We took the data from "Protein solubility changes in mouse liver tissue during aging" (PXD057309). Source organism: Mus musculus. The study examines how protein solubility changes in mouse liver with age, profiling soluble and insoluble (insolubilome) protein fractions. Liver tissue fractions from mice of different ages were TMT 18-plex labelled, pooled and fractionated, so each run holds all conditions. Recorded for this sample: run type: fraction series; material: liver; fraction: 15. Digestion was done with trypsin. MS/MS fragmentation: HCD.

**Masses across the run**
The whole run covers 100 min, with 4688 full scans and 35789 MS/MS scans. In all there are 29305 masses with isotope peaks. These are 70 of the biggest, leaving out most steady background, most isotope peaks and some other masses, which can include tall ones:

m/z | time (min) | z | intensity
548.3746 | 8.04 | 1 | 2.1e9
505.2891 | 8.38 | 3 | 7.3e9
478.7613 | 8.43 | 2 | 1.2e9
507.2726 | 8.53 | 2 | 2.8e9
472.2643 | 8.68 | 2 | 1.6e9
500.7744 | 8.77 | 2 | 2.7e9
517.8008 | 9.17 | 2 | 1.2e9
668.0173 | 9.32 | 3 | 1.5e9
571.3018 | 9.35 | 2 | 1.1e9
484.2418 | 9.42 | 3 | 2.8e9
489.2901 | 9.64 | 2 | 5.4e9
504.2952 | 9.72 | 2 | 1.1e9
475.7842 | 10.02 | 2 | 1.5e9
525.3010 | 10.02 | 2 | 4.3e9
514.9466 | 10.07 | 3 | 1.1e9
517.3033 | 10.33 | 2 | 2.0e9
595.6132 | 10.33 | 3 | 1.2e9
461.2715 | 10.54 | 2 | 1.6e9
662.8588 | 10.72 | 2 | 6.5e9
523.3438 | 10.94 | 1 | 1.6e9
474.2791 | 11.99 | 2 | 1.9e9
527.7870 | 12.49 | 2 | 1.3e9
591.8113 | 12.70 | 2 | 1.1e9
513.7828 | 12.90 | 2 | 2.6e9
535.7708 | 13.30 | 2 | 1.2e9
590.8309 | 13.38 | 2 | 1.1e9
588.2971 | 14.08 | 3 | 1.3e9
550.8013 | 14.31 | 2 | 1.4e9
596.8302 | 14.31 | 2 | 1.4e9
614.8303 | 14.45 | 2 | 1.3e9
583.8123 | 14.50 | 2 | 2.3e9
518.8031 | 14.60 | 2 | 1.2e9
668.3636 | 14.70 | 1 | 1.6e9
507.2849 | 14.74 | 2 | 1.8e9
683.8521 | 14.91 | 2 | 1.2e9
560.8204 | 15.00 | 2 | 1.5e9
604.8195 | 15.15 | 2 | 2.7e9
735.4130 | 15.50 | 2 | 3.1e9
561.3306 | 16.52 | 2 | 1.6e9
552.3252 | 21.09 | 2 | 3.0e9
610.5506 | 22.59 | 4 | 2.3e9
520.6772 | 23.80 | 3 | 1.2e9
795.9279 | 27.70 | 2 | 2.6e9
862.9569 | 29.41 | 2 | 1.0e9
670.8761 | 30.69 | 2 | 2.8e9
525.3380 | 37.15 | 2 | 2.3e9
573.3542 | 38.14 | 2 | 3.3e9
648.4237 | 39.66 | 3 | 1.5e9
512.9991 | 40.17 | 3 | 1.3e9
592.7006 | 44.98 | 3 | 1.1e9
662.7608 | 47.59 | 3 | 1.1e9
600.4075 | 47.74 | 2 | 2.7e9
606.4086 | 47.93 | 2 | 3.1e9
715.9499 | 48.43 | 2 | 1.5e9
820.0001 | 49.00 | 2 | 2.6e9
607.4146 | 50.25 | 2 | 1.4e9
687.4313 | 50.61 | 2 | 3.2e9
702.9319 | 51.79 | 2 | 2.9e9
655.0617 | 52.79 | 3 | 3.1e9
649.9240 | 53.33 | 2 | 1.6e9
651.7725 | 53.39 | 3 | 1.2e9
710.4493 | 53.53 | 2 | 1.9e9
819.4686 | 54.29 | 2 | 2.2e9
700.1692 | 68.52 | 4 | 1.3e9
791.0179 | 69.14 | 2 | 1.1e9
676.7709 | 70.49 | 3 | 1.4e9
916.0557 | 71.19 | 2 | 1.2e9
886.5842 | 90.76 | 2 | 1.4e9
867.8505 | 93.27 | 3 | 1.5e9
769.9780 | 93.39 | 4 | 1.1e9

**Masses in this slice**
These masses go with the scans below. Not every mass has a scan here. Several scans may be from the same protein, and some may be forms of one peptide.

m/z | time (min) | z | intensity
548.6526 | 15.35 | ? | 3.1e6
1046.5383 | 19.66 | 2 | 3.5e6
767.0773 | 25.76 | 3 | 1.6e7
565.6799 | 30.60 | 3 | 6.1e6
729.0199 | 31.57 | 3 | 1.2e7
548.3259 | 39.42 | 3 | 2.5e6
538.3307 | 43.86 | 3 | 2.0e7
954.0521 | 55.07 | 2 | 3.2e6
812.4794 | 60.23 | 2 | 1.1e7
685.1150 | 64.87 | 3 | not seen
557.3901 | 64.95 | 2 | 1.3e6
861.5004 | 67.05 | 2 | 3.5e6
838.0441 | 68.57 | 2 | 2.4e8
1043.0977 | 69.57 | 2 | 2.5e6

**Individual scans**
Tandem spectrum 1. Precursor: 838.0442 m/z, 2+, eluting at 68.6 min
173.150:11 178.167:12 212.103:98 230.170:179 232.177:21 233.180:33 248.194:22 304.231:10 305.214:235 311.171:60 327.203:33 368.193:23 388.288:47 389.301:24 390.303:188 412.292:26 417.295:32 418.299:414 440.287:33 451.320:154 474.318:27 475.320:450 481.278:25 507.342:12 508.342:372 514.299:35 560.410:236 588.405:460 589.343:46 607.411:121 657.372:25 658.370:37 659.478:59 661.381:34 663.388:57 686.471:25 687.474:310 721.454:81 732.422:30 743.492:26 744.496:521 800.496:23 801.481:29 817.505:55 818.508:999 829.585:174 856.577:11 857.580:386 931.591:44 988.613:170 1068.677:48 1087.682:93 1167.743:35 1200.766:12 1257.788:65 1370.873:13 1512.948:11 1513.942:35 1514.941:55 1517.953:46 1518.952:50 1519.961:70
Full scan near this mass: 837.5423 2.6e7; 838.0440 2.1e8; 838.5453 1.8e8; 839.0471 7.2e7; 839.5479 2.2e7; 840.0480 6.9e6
Proposed peptides: {"[TMTpro]-IGIVGLPNVGK[TMTpro]": 0.99}
Fragment annotation: 818.51 y5 | 744.50 b5 | 588.41 b3 | 475.32 b2 | 418.30 b1 | 857.58 b6 | 508.34 y2 | 687.47 b4 | 560.41 a3 | 305.21 intact tag | 390.30 a1 | 829.59 a6 | 988.61 y7 | 451.32 y1 | 607.41 y3 | 212.10 internal PN | 1087.68 y8 | 721.45 y4 | 1257.79 y10 | 311.17 internal PNV | 659.48 a4 | 1068.68 b8 | 931.59 y6 | 1167.74 b9 | 327.20 internal GIVG | 801.48 y5-NH3 | 368.19 internal PNVG | 1200.77 y9

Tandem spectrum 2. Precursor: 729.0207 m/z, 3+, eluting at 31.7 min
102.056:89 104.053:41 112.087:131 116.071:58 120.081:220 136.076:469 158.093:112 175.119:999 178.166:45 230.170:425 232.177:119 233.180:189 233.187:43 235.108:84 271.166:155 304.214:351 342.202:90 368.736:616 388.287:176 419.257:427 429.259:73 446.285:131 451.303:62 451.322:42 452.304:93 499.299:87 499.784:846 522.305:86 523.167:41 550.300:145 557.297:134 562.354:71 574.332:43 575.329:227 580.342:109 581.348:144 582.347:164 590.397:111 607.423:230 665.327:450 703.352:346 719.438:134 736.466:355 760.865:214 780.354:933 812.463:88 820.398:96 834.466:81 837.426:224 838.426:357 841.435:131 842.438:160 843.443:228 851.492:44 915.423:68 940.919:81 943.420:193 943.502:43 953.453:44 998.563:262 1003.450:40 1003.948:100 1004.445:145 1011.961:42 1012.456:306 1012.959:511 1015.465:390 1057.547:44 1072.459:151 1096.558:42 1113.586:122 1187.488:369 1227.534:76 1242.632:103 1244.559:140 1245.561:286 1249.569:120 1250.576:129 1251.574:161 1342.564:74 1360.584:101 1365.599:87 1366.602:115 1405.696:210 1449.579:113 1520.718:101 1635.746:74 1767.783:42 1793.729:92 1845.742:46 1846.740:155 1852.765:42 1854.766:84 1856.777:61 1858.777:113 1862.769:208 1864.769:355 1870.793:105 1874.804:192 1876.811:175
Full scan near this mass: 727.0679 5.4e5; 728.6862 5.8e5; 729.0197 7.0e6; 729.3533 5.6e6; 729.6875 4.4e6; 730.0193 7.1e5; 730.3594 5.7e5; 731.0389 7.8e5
Proposed peptides: {"[TMTpro]-NMDDYEDFDEK[TMTpro]R": 0.99}
Fragment annotation: 175.12 y1 | 780.35 b4 | 499.78 y5²⁺ | 368.74 y3²⁺ | 136.08 imm Y | 665.33 b3 | 419.26 b1 | 1187.49 b7 | 736.47 y3 | 304.21 y2²⁺ | 703.35 y8²⁺ | 998.56 y5 | 607.42 y2 | 120.08 imm F | 760.87 y9²⁺ | 1405.70 y8 | 943.42 b5 | 1072.46 b6 | 550.30 b2 | 557.30 y6²⁺ | 719.44 y3-NH3 | 112.09 imm R-NH3 | 1113.59 y6 | 1449.58 b9 | 158.09 y1-NH3 | 590.40 y2-NH3 | 1242.63 y7 | 1520.72 y9 | 102.06 imm E | 522.31 a2 | 834.47 y4-NH3 | 1635.75 y10 | 562.35 internal EK[TMTpro] | 915.42 a5 | 851.49 y4 | 1096.56 y6-NH3 | 523.17 internal DDYE | 104.05 imm M

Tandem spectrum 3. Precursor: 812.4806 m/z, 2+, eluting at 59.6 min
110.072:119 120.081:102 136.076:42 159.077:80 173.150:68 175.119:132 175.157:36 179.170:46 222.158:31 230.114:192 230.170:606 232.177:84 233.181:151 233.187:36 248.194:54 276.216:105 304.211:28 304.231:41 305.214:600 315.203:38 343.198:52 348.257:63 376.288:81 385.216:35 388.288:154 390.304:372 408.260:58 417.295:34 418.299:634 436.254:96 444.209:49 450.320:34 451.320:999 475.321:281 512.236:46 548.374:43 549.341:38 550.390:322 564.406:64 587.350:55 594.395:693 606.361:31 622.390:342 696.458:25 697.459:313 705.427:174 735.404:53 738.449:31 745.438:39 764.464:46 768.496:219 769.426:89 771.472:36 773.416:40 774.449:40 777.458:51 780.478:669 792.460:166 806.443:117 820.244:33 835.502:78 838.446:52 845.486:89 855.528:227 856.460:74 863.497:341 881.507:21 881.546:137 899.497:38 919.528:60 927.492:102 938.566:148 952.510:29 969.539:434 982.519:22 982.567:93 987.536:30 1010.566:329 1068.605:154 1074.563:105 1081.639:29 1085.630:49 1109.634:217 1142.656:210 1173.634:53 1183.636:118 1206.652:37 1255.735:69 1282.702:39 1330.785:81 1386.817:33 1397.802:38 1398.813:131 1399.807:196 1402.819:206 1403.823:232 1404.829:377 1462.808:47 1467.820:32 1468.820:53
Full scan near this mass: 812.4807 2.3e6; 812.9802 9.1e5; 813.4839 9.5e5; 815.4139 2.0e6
Proposed peptides: {"[TMTpro]-LGFM[Oxidation]SAFVK[TMTpro]": 0.99}
Fragment annotation: 451.32 y1 | 594.40 a3 | 780.48 p-CH4SO²⁺ | 418.30 b1 | 305.21 intact tag | 390.30 a1 | 622.39 b3 | 863.50 b6-CH4SO | 1010.57 b7-CH4SO | 550.39 y2 | 697.46 y3 | 475.32 b2 | 855.53 y5 | 768.50 y4 | 1109.63 b8-CH4SO | 1142.66 y8-CH4SO | 705.43 b4-CH4SO | 792.46 b5-CH4SO | 938.57 y6-CH4SO | 1074.56 b7 | 927.49 b6 | 120.08 imm F | 769.43 b4 | 856.46 b5 | 1173.63 b8 | 838.45 b5-H2O | 1085.63 y7-CH4SO | 899.50 a6 | 1206.65 y8

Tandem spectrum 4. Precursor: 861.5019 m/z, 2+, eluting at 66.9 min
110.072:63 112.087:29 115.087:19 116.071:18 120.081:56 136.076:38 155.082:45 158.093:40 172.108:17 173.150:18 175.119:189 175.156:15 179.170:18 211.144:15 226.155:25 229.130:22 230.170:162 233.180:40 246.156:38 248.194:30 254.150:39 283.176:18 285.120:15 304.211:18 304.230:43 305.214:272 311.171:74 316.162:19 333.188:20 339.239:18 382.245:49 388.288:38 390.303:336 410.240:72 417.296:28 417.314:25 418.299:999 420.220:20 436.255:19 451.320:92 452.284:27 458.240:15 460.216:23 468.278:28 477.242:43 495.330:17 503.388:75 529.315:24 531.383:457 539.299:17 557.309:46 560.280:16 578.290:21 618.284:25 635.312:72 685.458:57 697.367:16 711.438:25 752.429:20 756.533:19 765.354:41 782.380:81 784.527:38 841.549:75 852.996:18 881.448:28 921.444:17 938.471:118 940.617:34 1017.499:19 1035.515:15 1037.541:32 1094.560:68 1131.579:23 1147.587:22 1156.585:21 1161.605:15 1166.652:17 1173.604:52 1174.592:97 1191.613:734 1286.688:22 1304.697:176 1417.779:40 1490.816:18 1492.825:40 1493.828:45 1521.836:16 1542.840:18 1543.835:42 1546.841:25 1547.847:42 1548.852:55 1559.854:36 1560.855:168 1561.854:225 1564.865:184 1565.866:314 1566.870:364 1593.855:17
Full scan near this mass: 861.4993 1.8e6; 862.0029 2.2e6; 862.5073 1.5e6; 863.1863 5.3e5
Proposed peptides: {"[TMTpro]-LLPGVGVFGTGSSAR": 0.99}
Fragment annotation: 418.30 b1 | 1191.61 y13 | 531.38 b2 | 390.30 a1 | 305.21 intact tag | 175.12 y1 | 1304.70 y14 | 938.47 y10 | 1174.59 y13-NH3 | 782.38 y8 | 503.39 a2 | 841.55 b6 | 311.17 internal PGVG | 410.24 internal PGVGV | 635.31 y7 | 1094.56 y12 | 685.46 b4 | 120.08 imm F | 1173.60 y13-H2O | 557.31 internal PGVGVF | 155.08 internal PG | 477.24 y5 | 765.35 y8-NH3 | 158.09 y1-NH3 | 254.15 internal PGV | 784.53 b5 | 246.16 y2 | 940.62 b7 | 1037.54 y11 | 112.09 imm R-NH3 | 881.45 y9 | 618.28 y7-NH3 | 460.22 y5-NH3 | 1286.69 y14-H2O | 229.13 y2-NH3 | 578.29 y6 | 420.22 y4 | 333.19 y3 | 756.53 a5 | 316.16 y3-NH3 | 921.44 y10-NH3 | 560.28 y6-H2O | 211.14 internal LP

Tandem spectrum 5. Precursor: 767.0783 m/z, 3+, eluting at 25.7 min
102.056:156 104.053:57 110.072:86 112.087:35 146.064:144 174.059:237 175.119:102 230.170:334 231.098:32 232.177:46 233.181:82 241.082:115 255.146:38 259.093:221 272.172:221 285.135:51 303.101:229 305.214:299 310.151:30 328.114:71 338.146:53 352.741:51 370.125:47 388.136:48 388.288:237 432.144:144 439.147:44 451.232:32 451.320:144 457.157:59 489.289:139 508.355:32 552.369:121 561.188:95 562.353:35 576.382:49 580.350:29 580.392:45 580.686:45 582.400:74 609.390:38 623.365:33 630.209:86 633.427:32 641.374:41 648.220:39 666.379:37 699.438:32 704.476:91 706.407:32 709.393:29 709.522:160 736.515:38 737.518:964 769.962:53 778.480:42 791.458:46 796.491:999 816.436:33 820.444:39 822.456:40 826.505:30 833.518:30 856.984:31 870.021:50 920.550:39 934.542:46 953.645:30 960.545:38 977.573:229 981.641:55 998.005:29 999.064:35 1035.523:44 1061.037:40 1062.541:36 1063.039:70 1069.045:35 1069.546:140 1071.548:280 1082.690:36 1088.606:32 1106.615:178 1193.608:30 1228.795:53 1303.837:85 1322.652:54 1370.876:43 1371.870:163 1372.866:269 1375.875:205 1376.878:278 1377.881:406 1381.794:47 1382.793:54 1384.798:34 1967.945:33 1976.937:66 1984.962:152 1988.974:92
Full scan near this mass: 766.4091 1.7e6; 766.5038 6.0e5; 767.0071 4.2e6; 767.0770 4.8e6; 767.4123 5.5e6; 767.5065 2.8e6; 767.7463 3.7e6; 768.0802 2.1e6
Proposed peptides: {"[Acetyl]-MEEESIK[TMTpro]EGSEK[TMTpro]PR": 0.99}
Fragment annotation: 305.21 intact tag | 174.06 b1 | 977.57 y6 | 303.10 b2 | 272.17 y2 | 1106.62 y7 | 102.06 imm E | 146.06 a1 | 432.14 b3 | 489.29 y6²⁺ | 175.12 y1 | 561.19 b4 | 704.48 y3 | 630.21 b5-H2O | 104.05 imm M | 1322.65 b8 | 769.96 y8²⁺ | 352.74 y3²⁺ | 870.02 y10²⁺ | 388.14 internal EEE | 370.13 internal EEE-H2O | 934.54 y11²⁺ | 648.22 b5 | 920.55 y5 | 960.55 y6-NH3 | 255.15 y2-NH3 | 666.38 y12³⁺ | 112.09 imm R-NH3 | 999.06 y12²⁺ | 623.37 y11³⁺ | 706.41 internal K[TMTpro]EGS | 1088.61 y7-H2O | 633.43 internal SIK[TMTpro] | 833.52 y4 | 1193.61 b7 | 826.51 y9²⁺ | 709.39 y13³⁺

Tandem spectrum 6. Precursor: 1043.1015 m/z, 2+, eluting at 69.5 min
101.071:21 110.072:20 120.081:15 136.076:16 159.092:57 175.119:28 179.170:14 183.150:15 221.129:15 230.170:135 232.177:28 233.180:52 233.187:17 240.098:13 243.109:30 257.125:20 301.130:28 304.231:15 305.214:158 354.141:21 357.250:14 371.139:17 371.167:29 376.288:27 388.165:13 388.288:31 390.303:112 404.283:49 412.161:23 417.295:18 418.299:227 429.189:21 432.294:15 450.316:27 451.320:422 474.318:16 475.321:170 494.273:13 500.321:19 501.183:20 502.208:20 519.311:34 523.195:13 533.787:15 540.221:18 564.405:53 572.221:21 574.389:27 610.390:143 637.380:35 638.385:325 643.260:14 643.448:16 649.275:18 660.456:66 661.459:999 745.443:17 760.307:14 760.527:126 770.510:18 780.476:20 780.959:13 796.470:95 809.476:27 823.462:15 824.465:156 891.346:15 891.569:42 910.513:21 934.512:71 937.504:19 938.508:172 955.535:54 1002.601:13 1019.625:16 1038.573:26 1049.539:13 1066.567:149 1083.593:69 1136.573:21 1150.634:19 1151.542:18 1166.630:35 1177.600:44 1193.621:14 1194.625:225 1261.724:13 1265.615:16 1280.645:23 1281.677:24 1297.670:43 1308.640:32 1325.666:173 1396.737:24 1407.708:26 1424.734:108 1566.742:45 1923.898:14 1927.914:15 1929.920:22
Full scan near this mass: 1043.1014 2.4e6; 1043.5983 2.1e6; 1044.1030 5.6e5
Proposed peptides: {"[TMTpro]-LGYWNQQMVPIK[TMTpro]": 0.99}
Fragment annotation: 661.46 y3 | 451.32 y1 | 638.39 b3 | 418.30 b1 | 1194.63 b7 | 1325.67 b8 | 938.51 b5 | 475.32 b2 | 305.21 intact tag | 824.47 b4 | 1066.57 b6 | 610.39 a3 | 760.53 y4 | 390.30 a1 | 1424.73 b9 | 796.47 a4 | 159.09 imm W | 564.41 y2 | 1177.60 b7-NH3 | 1297.67 a8 | 891.57 y5 | 1166.63 a7 | 1308.64 b8-NH3 | 243.11 internal NQ | 371.17 internal NQQ | 301.13 internal WN | 1038.57 a6 | 1407.71 b9-NH3 | 1396.74 a9 | 910.51 a5 | 101.07 imm Q | 429.19 internal WNQ | 257.13 internal QQ | 502.21 internal NQQM | 136.08 imm Y | 1019.63 y6 | 643.45 y3-H2O | 1261.72 y8 | 388.17 internal QQM | 1049.54 b6-NH3 | 1002.60 y6-NH3

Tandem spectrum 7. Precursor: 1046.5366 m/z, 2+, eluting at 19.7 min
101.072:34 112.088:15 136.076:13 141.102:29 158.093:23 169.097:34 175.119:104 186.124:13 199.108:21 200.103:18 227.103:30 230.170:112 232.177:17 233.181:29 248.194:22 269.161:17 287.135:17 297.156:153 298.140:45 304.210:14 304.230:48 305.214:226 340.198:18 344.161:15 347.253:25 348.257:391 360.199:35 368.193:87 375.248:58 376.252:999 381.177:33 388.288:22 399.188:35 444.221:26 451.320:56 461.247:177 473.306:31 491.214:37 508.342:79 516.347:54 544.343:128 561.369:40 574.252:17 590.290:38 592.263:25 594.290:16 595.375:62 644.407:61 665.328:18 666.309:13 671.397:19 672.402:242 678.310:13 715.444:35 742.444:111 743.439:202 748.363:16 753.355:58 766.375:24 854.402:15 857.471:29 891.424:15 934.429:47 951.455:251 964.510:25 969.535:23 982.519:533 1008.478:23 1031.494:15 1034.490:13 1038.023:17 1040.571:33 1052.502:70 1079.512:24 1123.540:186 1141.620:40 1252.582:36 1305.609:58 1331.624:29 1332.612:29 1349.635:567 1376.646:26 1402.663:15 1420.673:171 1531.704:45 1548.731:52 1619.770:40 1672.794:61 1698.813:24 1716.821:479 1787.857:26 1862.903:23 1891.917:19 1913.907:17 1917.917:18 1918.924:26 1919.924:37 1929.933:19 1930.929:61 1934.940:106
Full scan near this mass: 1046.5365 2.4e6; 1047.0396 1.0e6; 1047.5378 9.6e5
Proposed peptides: {"[TMTpro]-APAQAPEATPTYETGQR": 0.99}
Fragment annotation: 376.25 b1 | 1349.64 y12 | 1716.82 y16 | 348.26 a1 | 951.46 y8 | 672.40 b4 | 305.21 intact tag | 743.44 b5 | 1123.54 y10 | 461.25 y4 | 1420.67 y13 | 297.16 internal PAQ | 544.34 b3 | 175.12 y1 | 368.19 internal PAQA | 1052.50 y9 | 644.41 a4 | 753.36 y6 | 516.35 a3 | 1548.73 y14 | 934.43 y8-NH3 | 1531.70 y14-NH3 | 298.14 internal APE | 1619.77 y15 | 1141.62 b9 | 590.29 y5 | 491.21 internal PTYE | 1252.58 y11 | 360.20 y3 | 715.44 a5 | 399.19 internal PEAT | 169.10 internal PA | 101.07 imm Q | 1040.57 b8 | 473.31 b2 | 227.10 internal PE | 1332.61 y12-NH3 | 141.10 internal PA-CO | 1331.62 y12-H2O | 444.22 y4-NH3 | 592.26 internal PTYET | 1698.81 y16-H2O | 969.54 b7 | 158.09 y1-NH3 | 199.11 internal TP | 200.10 internal AQ | 287.14 internal TGQ | 1038.02 p-NH3²⁺ | 594.29 internal PAQAPE | 1402.66 y13-H2O | 112.09 imm R-NH3 | 854.40 y7 | 1034.49 y9-H2O | 136.08 imm Y

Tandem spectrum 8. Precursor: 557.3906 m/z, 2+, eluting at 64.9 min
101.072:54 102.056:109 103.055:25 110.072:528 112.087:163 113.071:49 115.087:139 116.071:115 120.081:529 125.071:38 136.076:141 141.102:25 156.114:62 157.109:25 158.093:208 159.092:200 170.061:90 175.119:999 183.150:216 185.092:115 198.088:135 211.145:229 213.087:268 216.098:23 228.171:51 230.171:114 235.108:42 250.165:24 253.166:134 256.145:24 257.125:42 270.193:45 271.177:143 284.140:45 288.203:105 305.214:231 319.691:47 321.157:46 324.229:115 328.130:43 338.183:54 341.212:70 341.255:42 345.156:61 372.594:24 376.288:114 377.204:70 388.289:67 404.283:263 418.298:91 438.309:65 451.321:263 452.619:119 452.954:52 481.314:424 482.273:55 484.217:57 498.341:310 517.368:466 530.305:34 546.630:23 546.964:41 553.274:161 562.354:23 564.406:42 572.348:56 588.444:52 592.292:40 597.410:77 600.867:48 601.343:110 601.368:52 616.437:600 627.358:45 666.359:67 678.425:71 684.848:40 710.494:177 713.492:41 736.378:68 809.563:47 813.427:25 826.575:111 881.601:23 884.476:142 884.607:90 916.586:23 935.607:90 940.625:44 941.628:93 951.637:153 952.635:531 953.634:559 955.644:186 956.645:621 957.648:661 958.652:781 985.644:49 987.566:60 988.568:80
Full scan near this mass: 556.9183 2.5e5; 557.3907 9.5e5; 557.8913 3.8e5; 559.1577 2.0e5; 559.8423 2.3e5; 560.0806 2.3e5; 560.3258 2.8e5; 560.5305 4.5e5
Proposed peptides: {"[TMTpro]-VLVPLLR": 0.99}
Fragment annotation: 175.12 y1 | 616.44 b3 | 517.37 b2 | 481.31 y4-NH3 | 498.34 y4 | 404.28 b1 | 305.21 intact tag | 158.09 y1-NH3 | 710.49 y6 | 112.09 imm R-NH3 | 271.18 y2-NH3 | 324.23 internal PLL | 376.29 a1 | 826.58 b5 | 288.20 y2 | 597.41 y5 | 588.44 a3 | 270.19 y2-H2O | 713.49 b4 | 157.11 y1-H2O

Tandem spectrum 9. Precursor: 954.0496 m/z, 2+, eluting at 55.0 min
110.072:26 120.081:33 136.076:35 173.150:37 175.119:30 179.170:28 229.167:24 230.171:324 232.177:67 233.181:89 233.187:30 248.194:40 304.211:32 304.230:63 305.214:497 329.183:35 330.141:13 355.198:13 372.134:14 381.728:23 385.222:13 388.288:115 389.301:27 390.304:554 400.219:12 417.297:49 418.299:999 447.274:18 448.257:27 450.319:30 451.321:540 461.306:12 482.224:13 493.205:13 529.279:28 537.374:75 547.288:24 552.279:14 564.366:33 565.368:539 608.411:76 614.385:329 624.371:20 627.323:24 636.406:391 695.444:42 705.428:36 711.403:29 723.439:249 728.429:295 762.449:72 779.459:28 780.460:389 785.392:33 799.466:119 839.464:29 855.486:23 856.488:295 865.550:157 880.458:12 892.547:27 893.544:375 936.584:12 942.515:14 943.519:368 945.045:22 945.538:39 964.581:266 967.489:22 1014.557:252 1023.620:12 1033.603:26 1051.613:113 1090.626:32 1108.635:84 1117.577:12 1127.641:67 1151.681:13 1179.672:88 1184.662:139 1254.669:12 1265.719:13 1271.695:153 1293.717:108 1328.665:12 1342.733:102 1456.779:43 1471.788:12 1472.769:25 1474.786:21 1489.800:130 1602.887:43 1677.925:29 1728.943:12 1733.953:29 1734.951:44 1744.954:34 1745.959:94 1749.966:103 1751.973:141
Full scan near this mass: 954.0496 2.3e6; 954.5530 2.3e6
Proposed peptides: {"[TMTpro]-IFASGLASGANYK[TMTpro]": 0.99}
Fragment annotation: 418.30 b1 | 390.30 a1 | 451.32 y1 | 565.37 b2 | 305.21 intact tag | 636.41 b3 | 780.46 b5 | 893.54 b6 | 943.52 y6 | 614.39 y2 | 856.49 y5 | 728.43 y3 | 964.58 b7 | 1014.56 y7 | 723.44 b4 | 865.55 a6 | 1271.70 y10 | 1184.66 y9 | 1489.80 y12 | 799.47 y4 | 1051.61 b8 | 1293.72 b11 | 1342.73 y11 | 1179.67 b10 | 1108.64 b9 | 608.41 a3 | 537.37 a2 | 762.45 b5-H2O | 1127.64 y8 | 1456.78 b12 | 695.44 a4 | 945.54 p-NH3²⁺ | 705.43 b4-H2O | 329.18 internal ASGL | 136.08 imm Y | 120.08 imm F | 1090.63 b9-H2O | 711.40 y3-NH3 | 839.46 y5-NH3 | 1033.60 b8-H2O | 1472.77 y12-NH3 | 945.05 p-H2O²⁺ | 1151.68 a10 | 330.14 internal SGAN | 1265.72 a11 | 1023.62 a8 | 1254.67 y10-NH3 | 936.58 a7 | 1471.79 y12-H2O

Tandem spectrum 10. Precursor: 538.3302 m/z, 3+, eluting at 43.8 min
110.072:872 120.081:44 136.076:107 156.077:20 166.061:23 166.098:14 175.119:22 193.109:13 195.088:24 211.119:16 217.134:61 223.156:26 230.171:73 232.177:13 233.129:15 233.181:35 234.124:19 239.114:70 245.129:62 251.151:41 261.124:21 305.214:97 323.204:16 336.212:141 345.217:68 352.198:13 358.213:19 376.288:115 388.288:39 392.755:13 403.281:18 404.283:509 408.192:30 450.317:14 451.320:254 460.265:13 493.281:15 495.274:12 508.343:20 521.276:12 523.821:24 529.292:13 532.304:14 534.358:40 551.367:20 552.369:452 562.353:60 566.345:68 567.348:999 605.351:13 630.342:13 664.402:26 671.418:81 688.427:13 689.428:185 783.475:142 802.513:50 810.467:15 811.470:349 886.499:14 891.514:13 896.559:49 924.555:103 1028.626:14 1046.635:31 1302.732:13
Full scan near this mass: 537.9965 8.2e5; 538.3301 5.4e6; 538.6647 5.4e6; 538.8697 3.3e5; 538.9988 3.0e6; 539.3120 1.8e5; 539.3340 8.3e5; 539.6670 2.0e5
Proposed peptides: {"[TMTpro]-VYPFLHTK[TMTpro]": 0.99}
Fragment annotation: 567.35 b2 | 110.07 imm H | 404.28 b1 | 552.37 y2 | 811.47 b4 | 451.32 y1 | 689.43 y3 | 783.48 a4 | 336.21 y3-H2O²⁺ | 376.29 a1 | 136.08 imm Y | 924.56 b5 | 305.21 intact tag | 671.42 y3-H2O | 239.11 internal HT | 345.22 y3²⁺ | 245.13 internal PF | 217.13 internal PF-CO | 802.51 y4 | 896.56 a5 | 120.08 imm F | 251.15 internal LH | 534.36 y2-H2O | 1046.64 y6 | 408.19 internal YPF | 664.40 b3 | 223.16 internal LH-CO | 523.82 y6²⁺ | 261.12 internal YP | 358.21 internal PFL | 211.12 internal HT-CO | 233.13 internal YP-CO | 1028.63 y6-H2O | 352.20 internal LHT | 392.76 y4-H2O²⁺ | 605.35 y7²⁺ | 521.28 internal YPFL | 495.27 internal PFLH

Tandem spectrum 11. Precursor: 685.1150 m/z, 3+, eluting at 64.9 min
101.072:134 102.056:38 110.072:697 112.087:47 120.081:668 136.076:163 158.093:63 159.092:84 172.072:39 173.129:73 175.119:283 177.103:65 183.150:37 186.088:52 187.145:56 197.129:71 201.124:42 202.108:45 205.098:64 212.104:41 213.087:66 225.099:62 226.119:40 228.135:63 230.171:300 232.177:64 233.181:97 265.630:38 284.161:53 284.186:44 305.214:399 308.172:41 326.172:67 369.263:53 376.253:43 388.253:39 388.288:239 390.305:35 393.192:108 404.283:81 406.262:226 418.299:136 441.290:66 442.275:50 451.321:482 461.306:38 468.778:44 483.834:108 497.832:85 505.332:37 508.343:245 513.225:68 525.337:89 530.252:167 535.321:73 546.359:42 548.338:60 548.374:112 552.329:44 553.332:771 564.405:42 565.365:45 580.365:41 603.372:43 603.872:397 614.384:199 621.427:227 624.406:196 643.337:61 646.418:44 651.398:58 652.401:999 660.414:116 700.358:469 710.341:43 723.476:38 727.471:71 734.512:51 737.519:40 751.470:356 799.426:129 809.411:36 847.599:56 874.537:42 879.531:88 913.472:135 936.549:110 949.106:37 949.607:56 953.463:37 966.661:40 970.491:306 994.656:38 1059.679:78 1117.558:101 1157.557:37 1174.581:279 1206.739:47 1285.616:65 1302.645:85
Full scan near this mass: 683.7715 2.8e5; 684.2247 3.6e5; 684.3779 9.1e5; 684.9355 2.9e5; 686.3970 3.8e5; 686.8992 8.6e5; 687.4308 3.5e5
Proposed peptides: {"[TMTpro]-K[TMTpro]SGLPDLILGK[TMTpro]": 0.99}
Fragment annotation: 451.32 y1 | 305.21 intact tag | 603.87 b6²⁺ | 508.34 y2 | 621.43 y3 | 660.41 b7²⁺ | 497.83 b4²⁺ | 1059.68 y7 | 441.29 b3²⁺ | 847.60 y5 | 369.26 b1²⁺ | 734.51 y4 | 1206.74 b6 | 546.36 b5²⁺ | 966.66 a4 | 737.52 b1 | 994.66 b4

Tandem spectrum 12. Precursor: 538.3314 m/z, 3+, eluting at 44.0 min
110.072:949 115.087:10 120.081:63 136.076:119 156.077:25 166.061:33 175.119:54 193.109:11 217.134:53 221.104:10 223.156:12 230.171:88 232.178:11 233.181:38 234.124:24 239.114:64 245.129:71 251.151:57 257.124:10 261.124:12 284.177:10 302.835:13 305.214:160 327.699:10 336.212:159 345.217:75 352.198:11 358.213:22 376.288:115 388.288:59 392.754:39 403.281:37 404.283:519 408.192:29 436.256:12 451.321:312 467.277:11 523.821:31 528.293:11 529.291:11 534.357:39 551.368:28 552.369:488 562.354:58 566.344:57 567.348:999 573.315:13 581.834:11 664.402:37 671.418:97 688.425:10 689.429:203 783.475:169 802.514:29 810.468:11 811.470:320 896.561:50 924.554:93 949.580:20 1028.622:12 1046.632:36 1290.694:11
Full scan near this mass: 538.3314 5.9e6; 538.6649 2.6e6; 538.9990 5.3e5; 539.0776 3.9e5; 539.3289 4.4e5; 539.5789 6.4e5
Same precursor as scan 10 and at about the same time. Shared peaks include that scan's b5, y1, y2, y3, y3²⁺, y4, y6 and y6²⁺.
Proposed peptides: {"[TMTpro]-VYPFLHTK[TMTpro]": 0.99}
Fragment annotation: 567.35 b2 | 110.07 imm H | 404.28 b1 | 552.37 y2 | 811.47 b4 | 451.32 y1 | 689.43 y3 | 783.48 a4 | 305.21 intact tag | 336.21 y3-H2O²⁺ | 136.08 imm Y | 376.29 a1 | 671.42 y3-H2O | 924.55 b5 | 345.22 y3²⁺ | 245.13 internal PF | 239.11 internal HT | 120.08 imm F | 251.15 internal LH | 217.13 internal PF-CO | 896.56 a5 | 534.36 y2-H2O | 392.75 y4-H2O²⁺ | 664.40 b3 | 1046.63 y6 | 523.82 y6²⁺ | 408.19 internal YPF | 802.51 y4 | 358.21 internal PFL | 949.58 y5 | 223.16 internal LH-CO | 261.12 internal YP | 1028.62 y6-H2O | 581.83 b7²⁺ | 352.20 internal LHT | 221.10 internal HT-H2O

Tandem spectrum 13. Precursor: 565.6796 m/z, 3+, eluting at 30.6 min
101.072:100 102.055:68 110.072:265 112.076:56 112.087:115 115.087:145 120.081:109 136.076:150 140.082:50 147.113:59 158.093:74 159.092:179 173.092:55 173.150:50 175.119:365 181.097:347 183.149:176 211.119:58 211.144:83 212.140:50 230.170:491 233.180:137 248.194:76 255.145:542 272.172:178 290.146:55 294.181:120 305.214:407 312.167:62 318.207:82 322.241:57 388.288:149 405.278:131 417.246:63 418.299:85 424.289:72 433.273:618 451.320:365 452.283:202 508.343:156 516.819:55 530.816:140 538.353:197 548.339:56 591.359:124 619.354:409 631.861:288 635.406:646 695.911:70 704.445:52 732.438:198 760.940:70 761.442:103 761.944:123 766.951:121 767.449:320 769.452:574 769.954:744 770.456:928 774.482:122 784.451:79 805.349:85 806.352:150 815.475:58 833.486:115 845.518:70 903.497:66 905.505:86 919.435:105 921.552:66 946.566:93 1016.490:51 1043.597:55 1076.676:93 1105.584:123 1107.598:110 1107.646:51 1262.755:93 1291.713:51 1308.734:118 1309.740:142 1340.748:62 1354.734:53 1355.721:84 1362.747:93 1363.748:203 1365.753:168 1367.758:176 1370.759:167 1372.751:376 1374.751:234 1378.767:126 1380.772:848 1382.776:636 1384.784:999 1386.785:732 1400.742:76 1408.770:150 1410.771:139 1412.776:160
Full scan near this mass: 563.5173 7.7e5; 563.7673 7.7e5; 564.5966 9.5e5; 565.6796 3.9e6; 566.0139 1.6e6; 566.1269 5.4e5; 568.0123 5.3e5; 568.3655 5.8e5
Proposed peptides: {"[TMTpro]-QWLTARPSK[TMTpro]": 0.99}
Fragment annotation: 635.41 y3 | 433.27 b1 | 619.35 b2 | 305.21 intact tag | 451.32 y1 | 732.44 b3 | 538.35 y2 | 159.09 imm W | 530.82 b6²⁺ | 405.28 a1 | 591.36 a2 | 774.48 y4-NH3 | 112.09 imm R-NH3 | 833.49 b4 | 101.07 imm Q | 946.57 y6-NH3 | 1262.76 y8 | 1076.68 y7 | 318.21 y3²⁺ | 845.52 y5-NH3 | 815.48 b4-H2O | 1043.60 b6-NH3 | 704.45 a3

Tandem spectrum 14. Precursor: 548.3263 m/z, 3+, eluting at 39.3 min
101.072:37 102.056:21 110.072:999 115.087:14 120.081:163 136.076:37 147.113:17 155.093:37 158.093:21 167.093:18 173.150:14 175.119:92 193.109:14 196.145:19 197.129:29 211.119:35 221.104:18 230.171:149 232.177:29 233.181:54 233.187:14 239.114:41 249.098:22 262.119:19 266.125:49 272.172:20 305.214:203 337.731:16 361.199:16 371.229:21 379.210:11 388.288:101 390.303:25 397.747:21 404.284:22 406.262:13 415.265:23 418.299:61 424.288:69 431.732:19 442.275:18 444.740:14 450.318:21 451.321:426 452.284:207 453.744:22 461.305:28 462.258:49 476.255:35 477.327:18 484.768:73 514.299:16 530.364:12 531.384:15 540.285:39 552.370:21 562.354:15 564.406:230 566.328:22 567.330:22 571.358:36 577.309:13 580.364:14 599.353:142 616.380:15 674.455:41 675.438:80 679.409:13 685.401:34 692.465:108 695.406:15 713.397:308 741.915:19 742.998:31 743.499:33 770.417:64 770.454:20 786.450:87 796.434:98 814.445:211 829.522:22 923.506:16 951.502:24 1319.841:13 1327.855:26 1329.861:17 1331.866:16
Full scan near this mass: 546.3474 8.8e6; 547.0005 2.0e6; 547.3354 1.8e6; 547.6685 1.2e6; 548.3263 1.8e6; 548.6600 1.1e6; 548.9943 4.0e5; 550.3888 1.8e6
Proposed peptides: {"[TMTpro]-FFNTHQLK[TMTpro]": 0.99}
Fragment annotation: 110.07 imm H | 451.32 y1 | 713.40 b3 | 564.41 y2 | 814.45 b4 | 452.28 b1 | 305.21 intact tag | 120.08 imm F | 599.35 b2 | 692.47 y3 | 796.43 b4-H2O | 786.45 a4 | 675.44 y3-NH3 | 424.29 a1 | 266.13 internal HQ | 239.11 internal TH | 674.46 y3-H2O | 540.29 b6²⁺ | 101.07 imm Q | 571.36 a2 | 476.26 b5²⁺ | 211.12 internal TH-CO | 685.40 a3 | 951.50 b5 | 415.27 y4²⁺ | 829.52 y4 | 262.12 internal FN | 221.10 internal TH-H2O | 923.51 a5 | 514.30 y6-NH3²⁺ | 379.21 internal HQL

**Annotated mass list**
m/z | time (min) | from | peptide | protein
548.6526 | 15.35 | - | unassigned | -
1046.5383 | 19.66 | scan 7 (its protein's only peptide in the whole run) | [TMTpro]-APAQAPEATPTYETGQR | Tsc2 (rests on one peptide)
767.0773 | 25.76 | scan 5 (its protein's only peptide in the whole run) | [Acetyl]-MEEESIK[TMTpro]EGSEK[TMTpro]PR | Plekho2 (rests on one peptide)
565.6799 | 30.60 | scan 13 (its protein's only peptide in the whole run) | [TMTpro]-QWLTARPSK[TMTpro] | Inpp5b (rests on one peptide)
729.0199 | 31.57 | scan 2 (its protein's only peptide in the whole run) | [TMTpro]-NMDDYEDFDEK[TMTpro]R | Lmbrd2 (rests on one peptide)
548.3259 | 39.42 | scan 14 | [TMTpro]-FFNTHQLK[TMTpro] | Trip12
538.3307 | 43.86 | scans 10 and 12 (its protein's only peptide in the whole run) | [TMTpro]-VYPFLHTK[TMTpro] | Tfr2 (rests on one peptide)
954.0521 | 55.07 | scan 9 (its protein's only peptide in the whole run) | [TMTpro]-IFASGLASGANYK[TMTpro] | Rasip1 (rests on one peptide)
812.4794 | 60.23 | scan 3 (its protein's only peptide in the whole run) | [TMTpro]-LGFM[Oxidation]SAFVK[TMTpro] | Dlst (rests on one peptide)
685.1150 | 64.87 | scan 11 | [TMTpro]-K[TMTpro]SGLPDLILGK[TMTpro] | Eps15
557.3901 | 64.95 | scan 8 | [TMTpro]-VLVPLLR | Gfod2 (or a close relative)
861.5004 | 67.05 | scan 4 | [TMTpro]-LLPGVGVFGTGSSAR | Gfod2
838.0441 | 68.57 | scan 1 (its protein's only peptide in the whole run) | [TMTpro]-IGIVGLPNVGK[TMTpro] | Ola1 (rests on one peptide)
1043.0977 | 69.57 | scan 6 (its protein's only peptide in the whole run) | [TMTpro]-LGYWNQQMVPIK[TMTpro] | Supt5h (rests on one peptide)

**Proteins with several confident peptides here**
- Scans 4 and 8: 2 peptides of Glucose-fructose oxidoreductase domain-containing protein 2 (Gfod2, Q9CYH5). These scans cover residues 3-24 of its 385 residues. 1 of the peptides could also come from a close relative.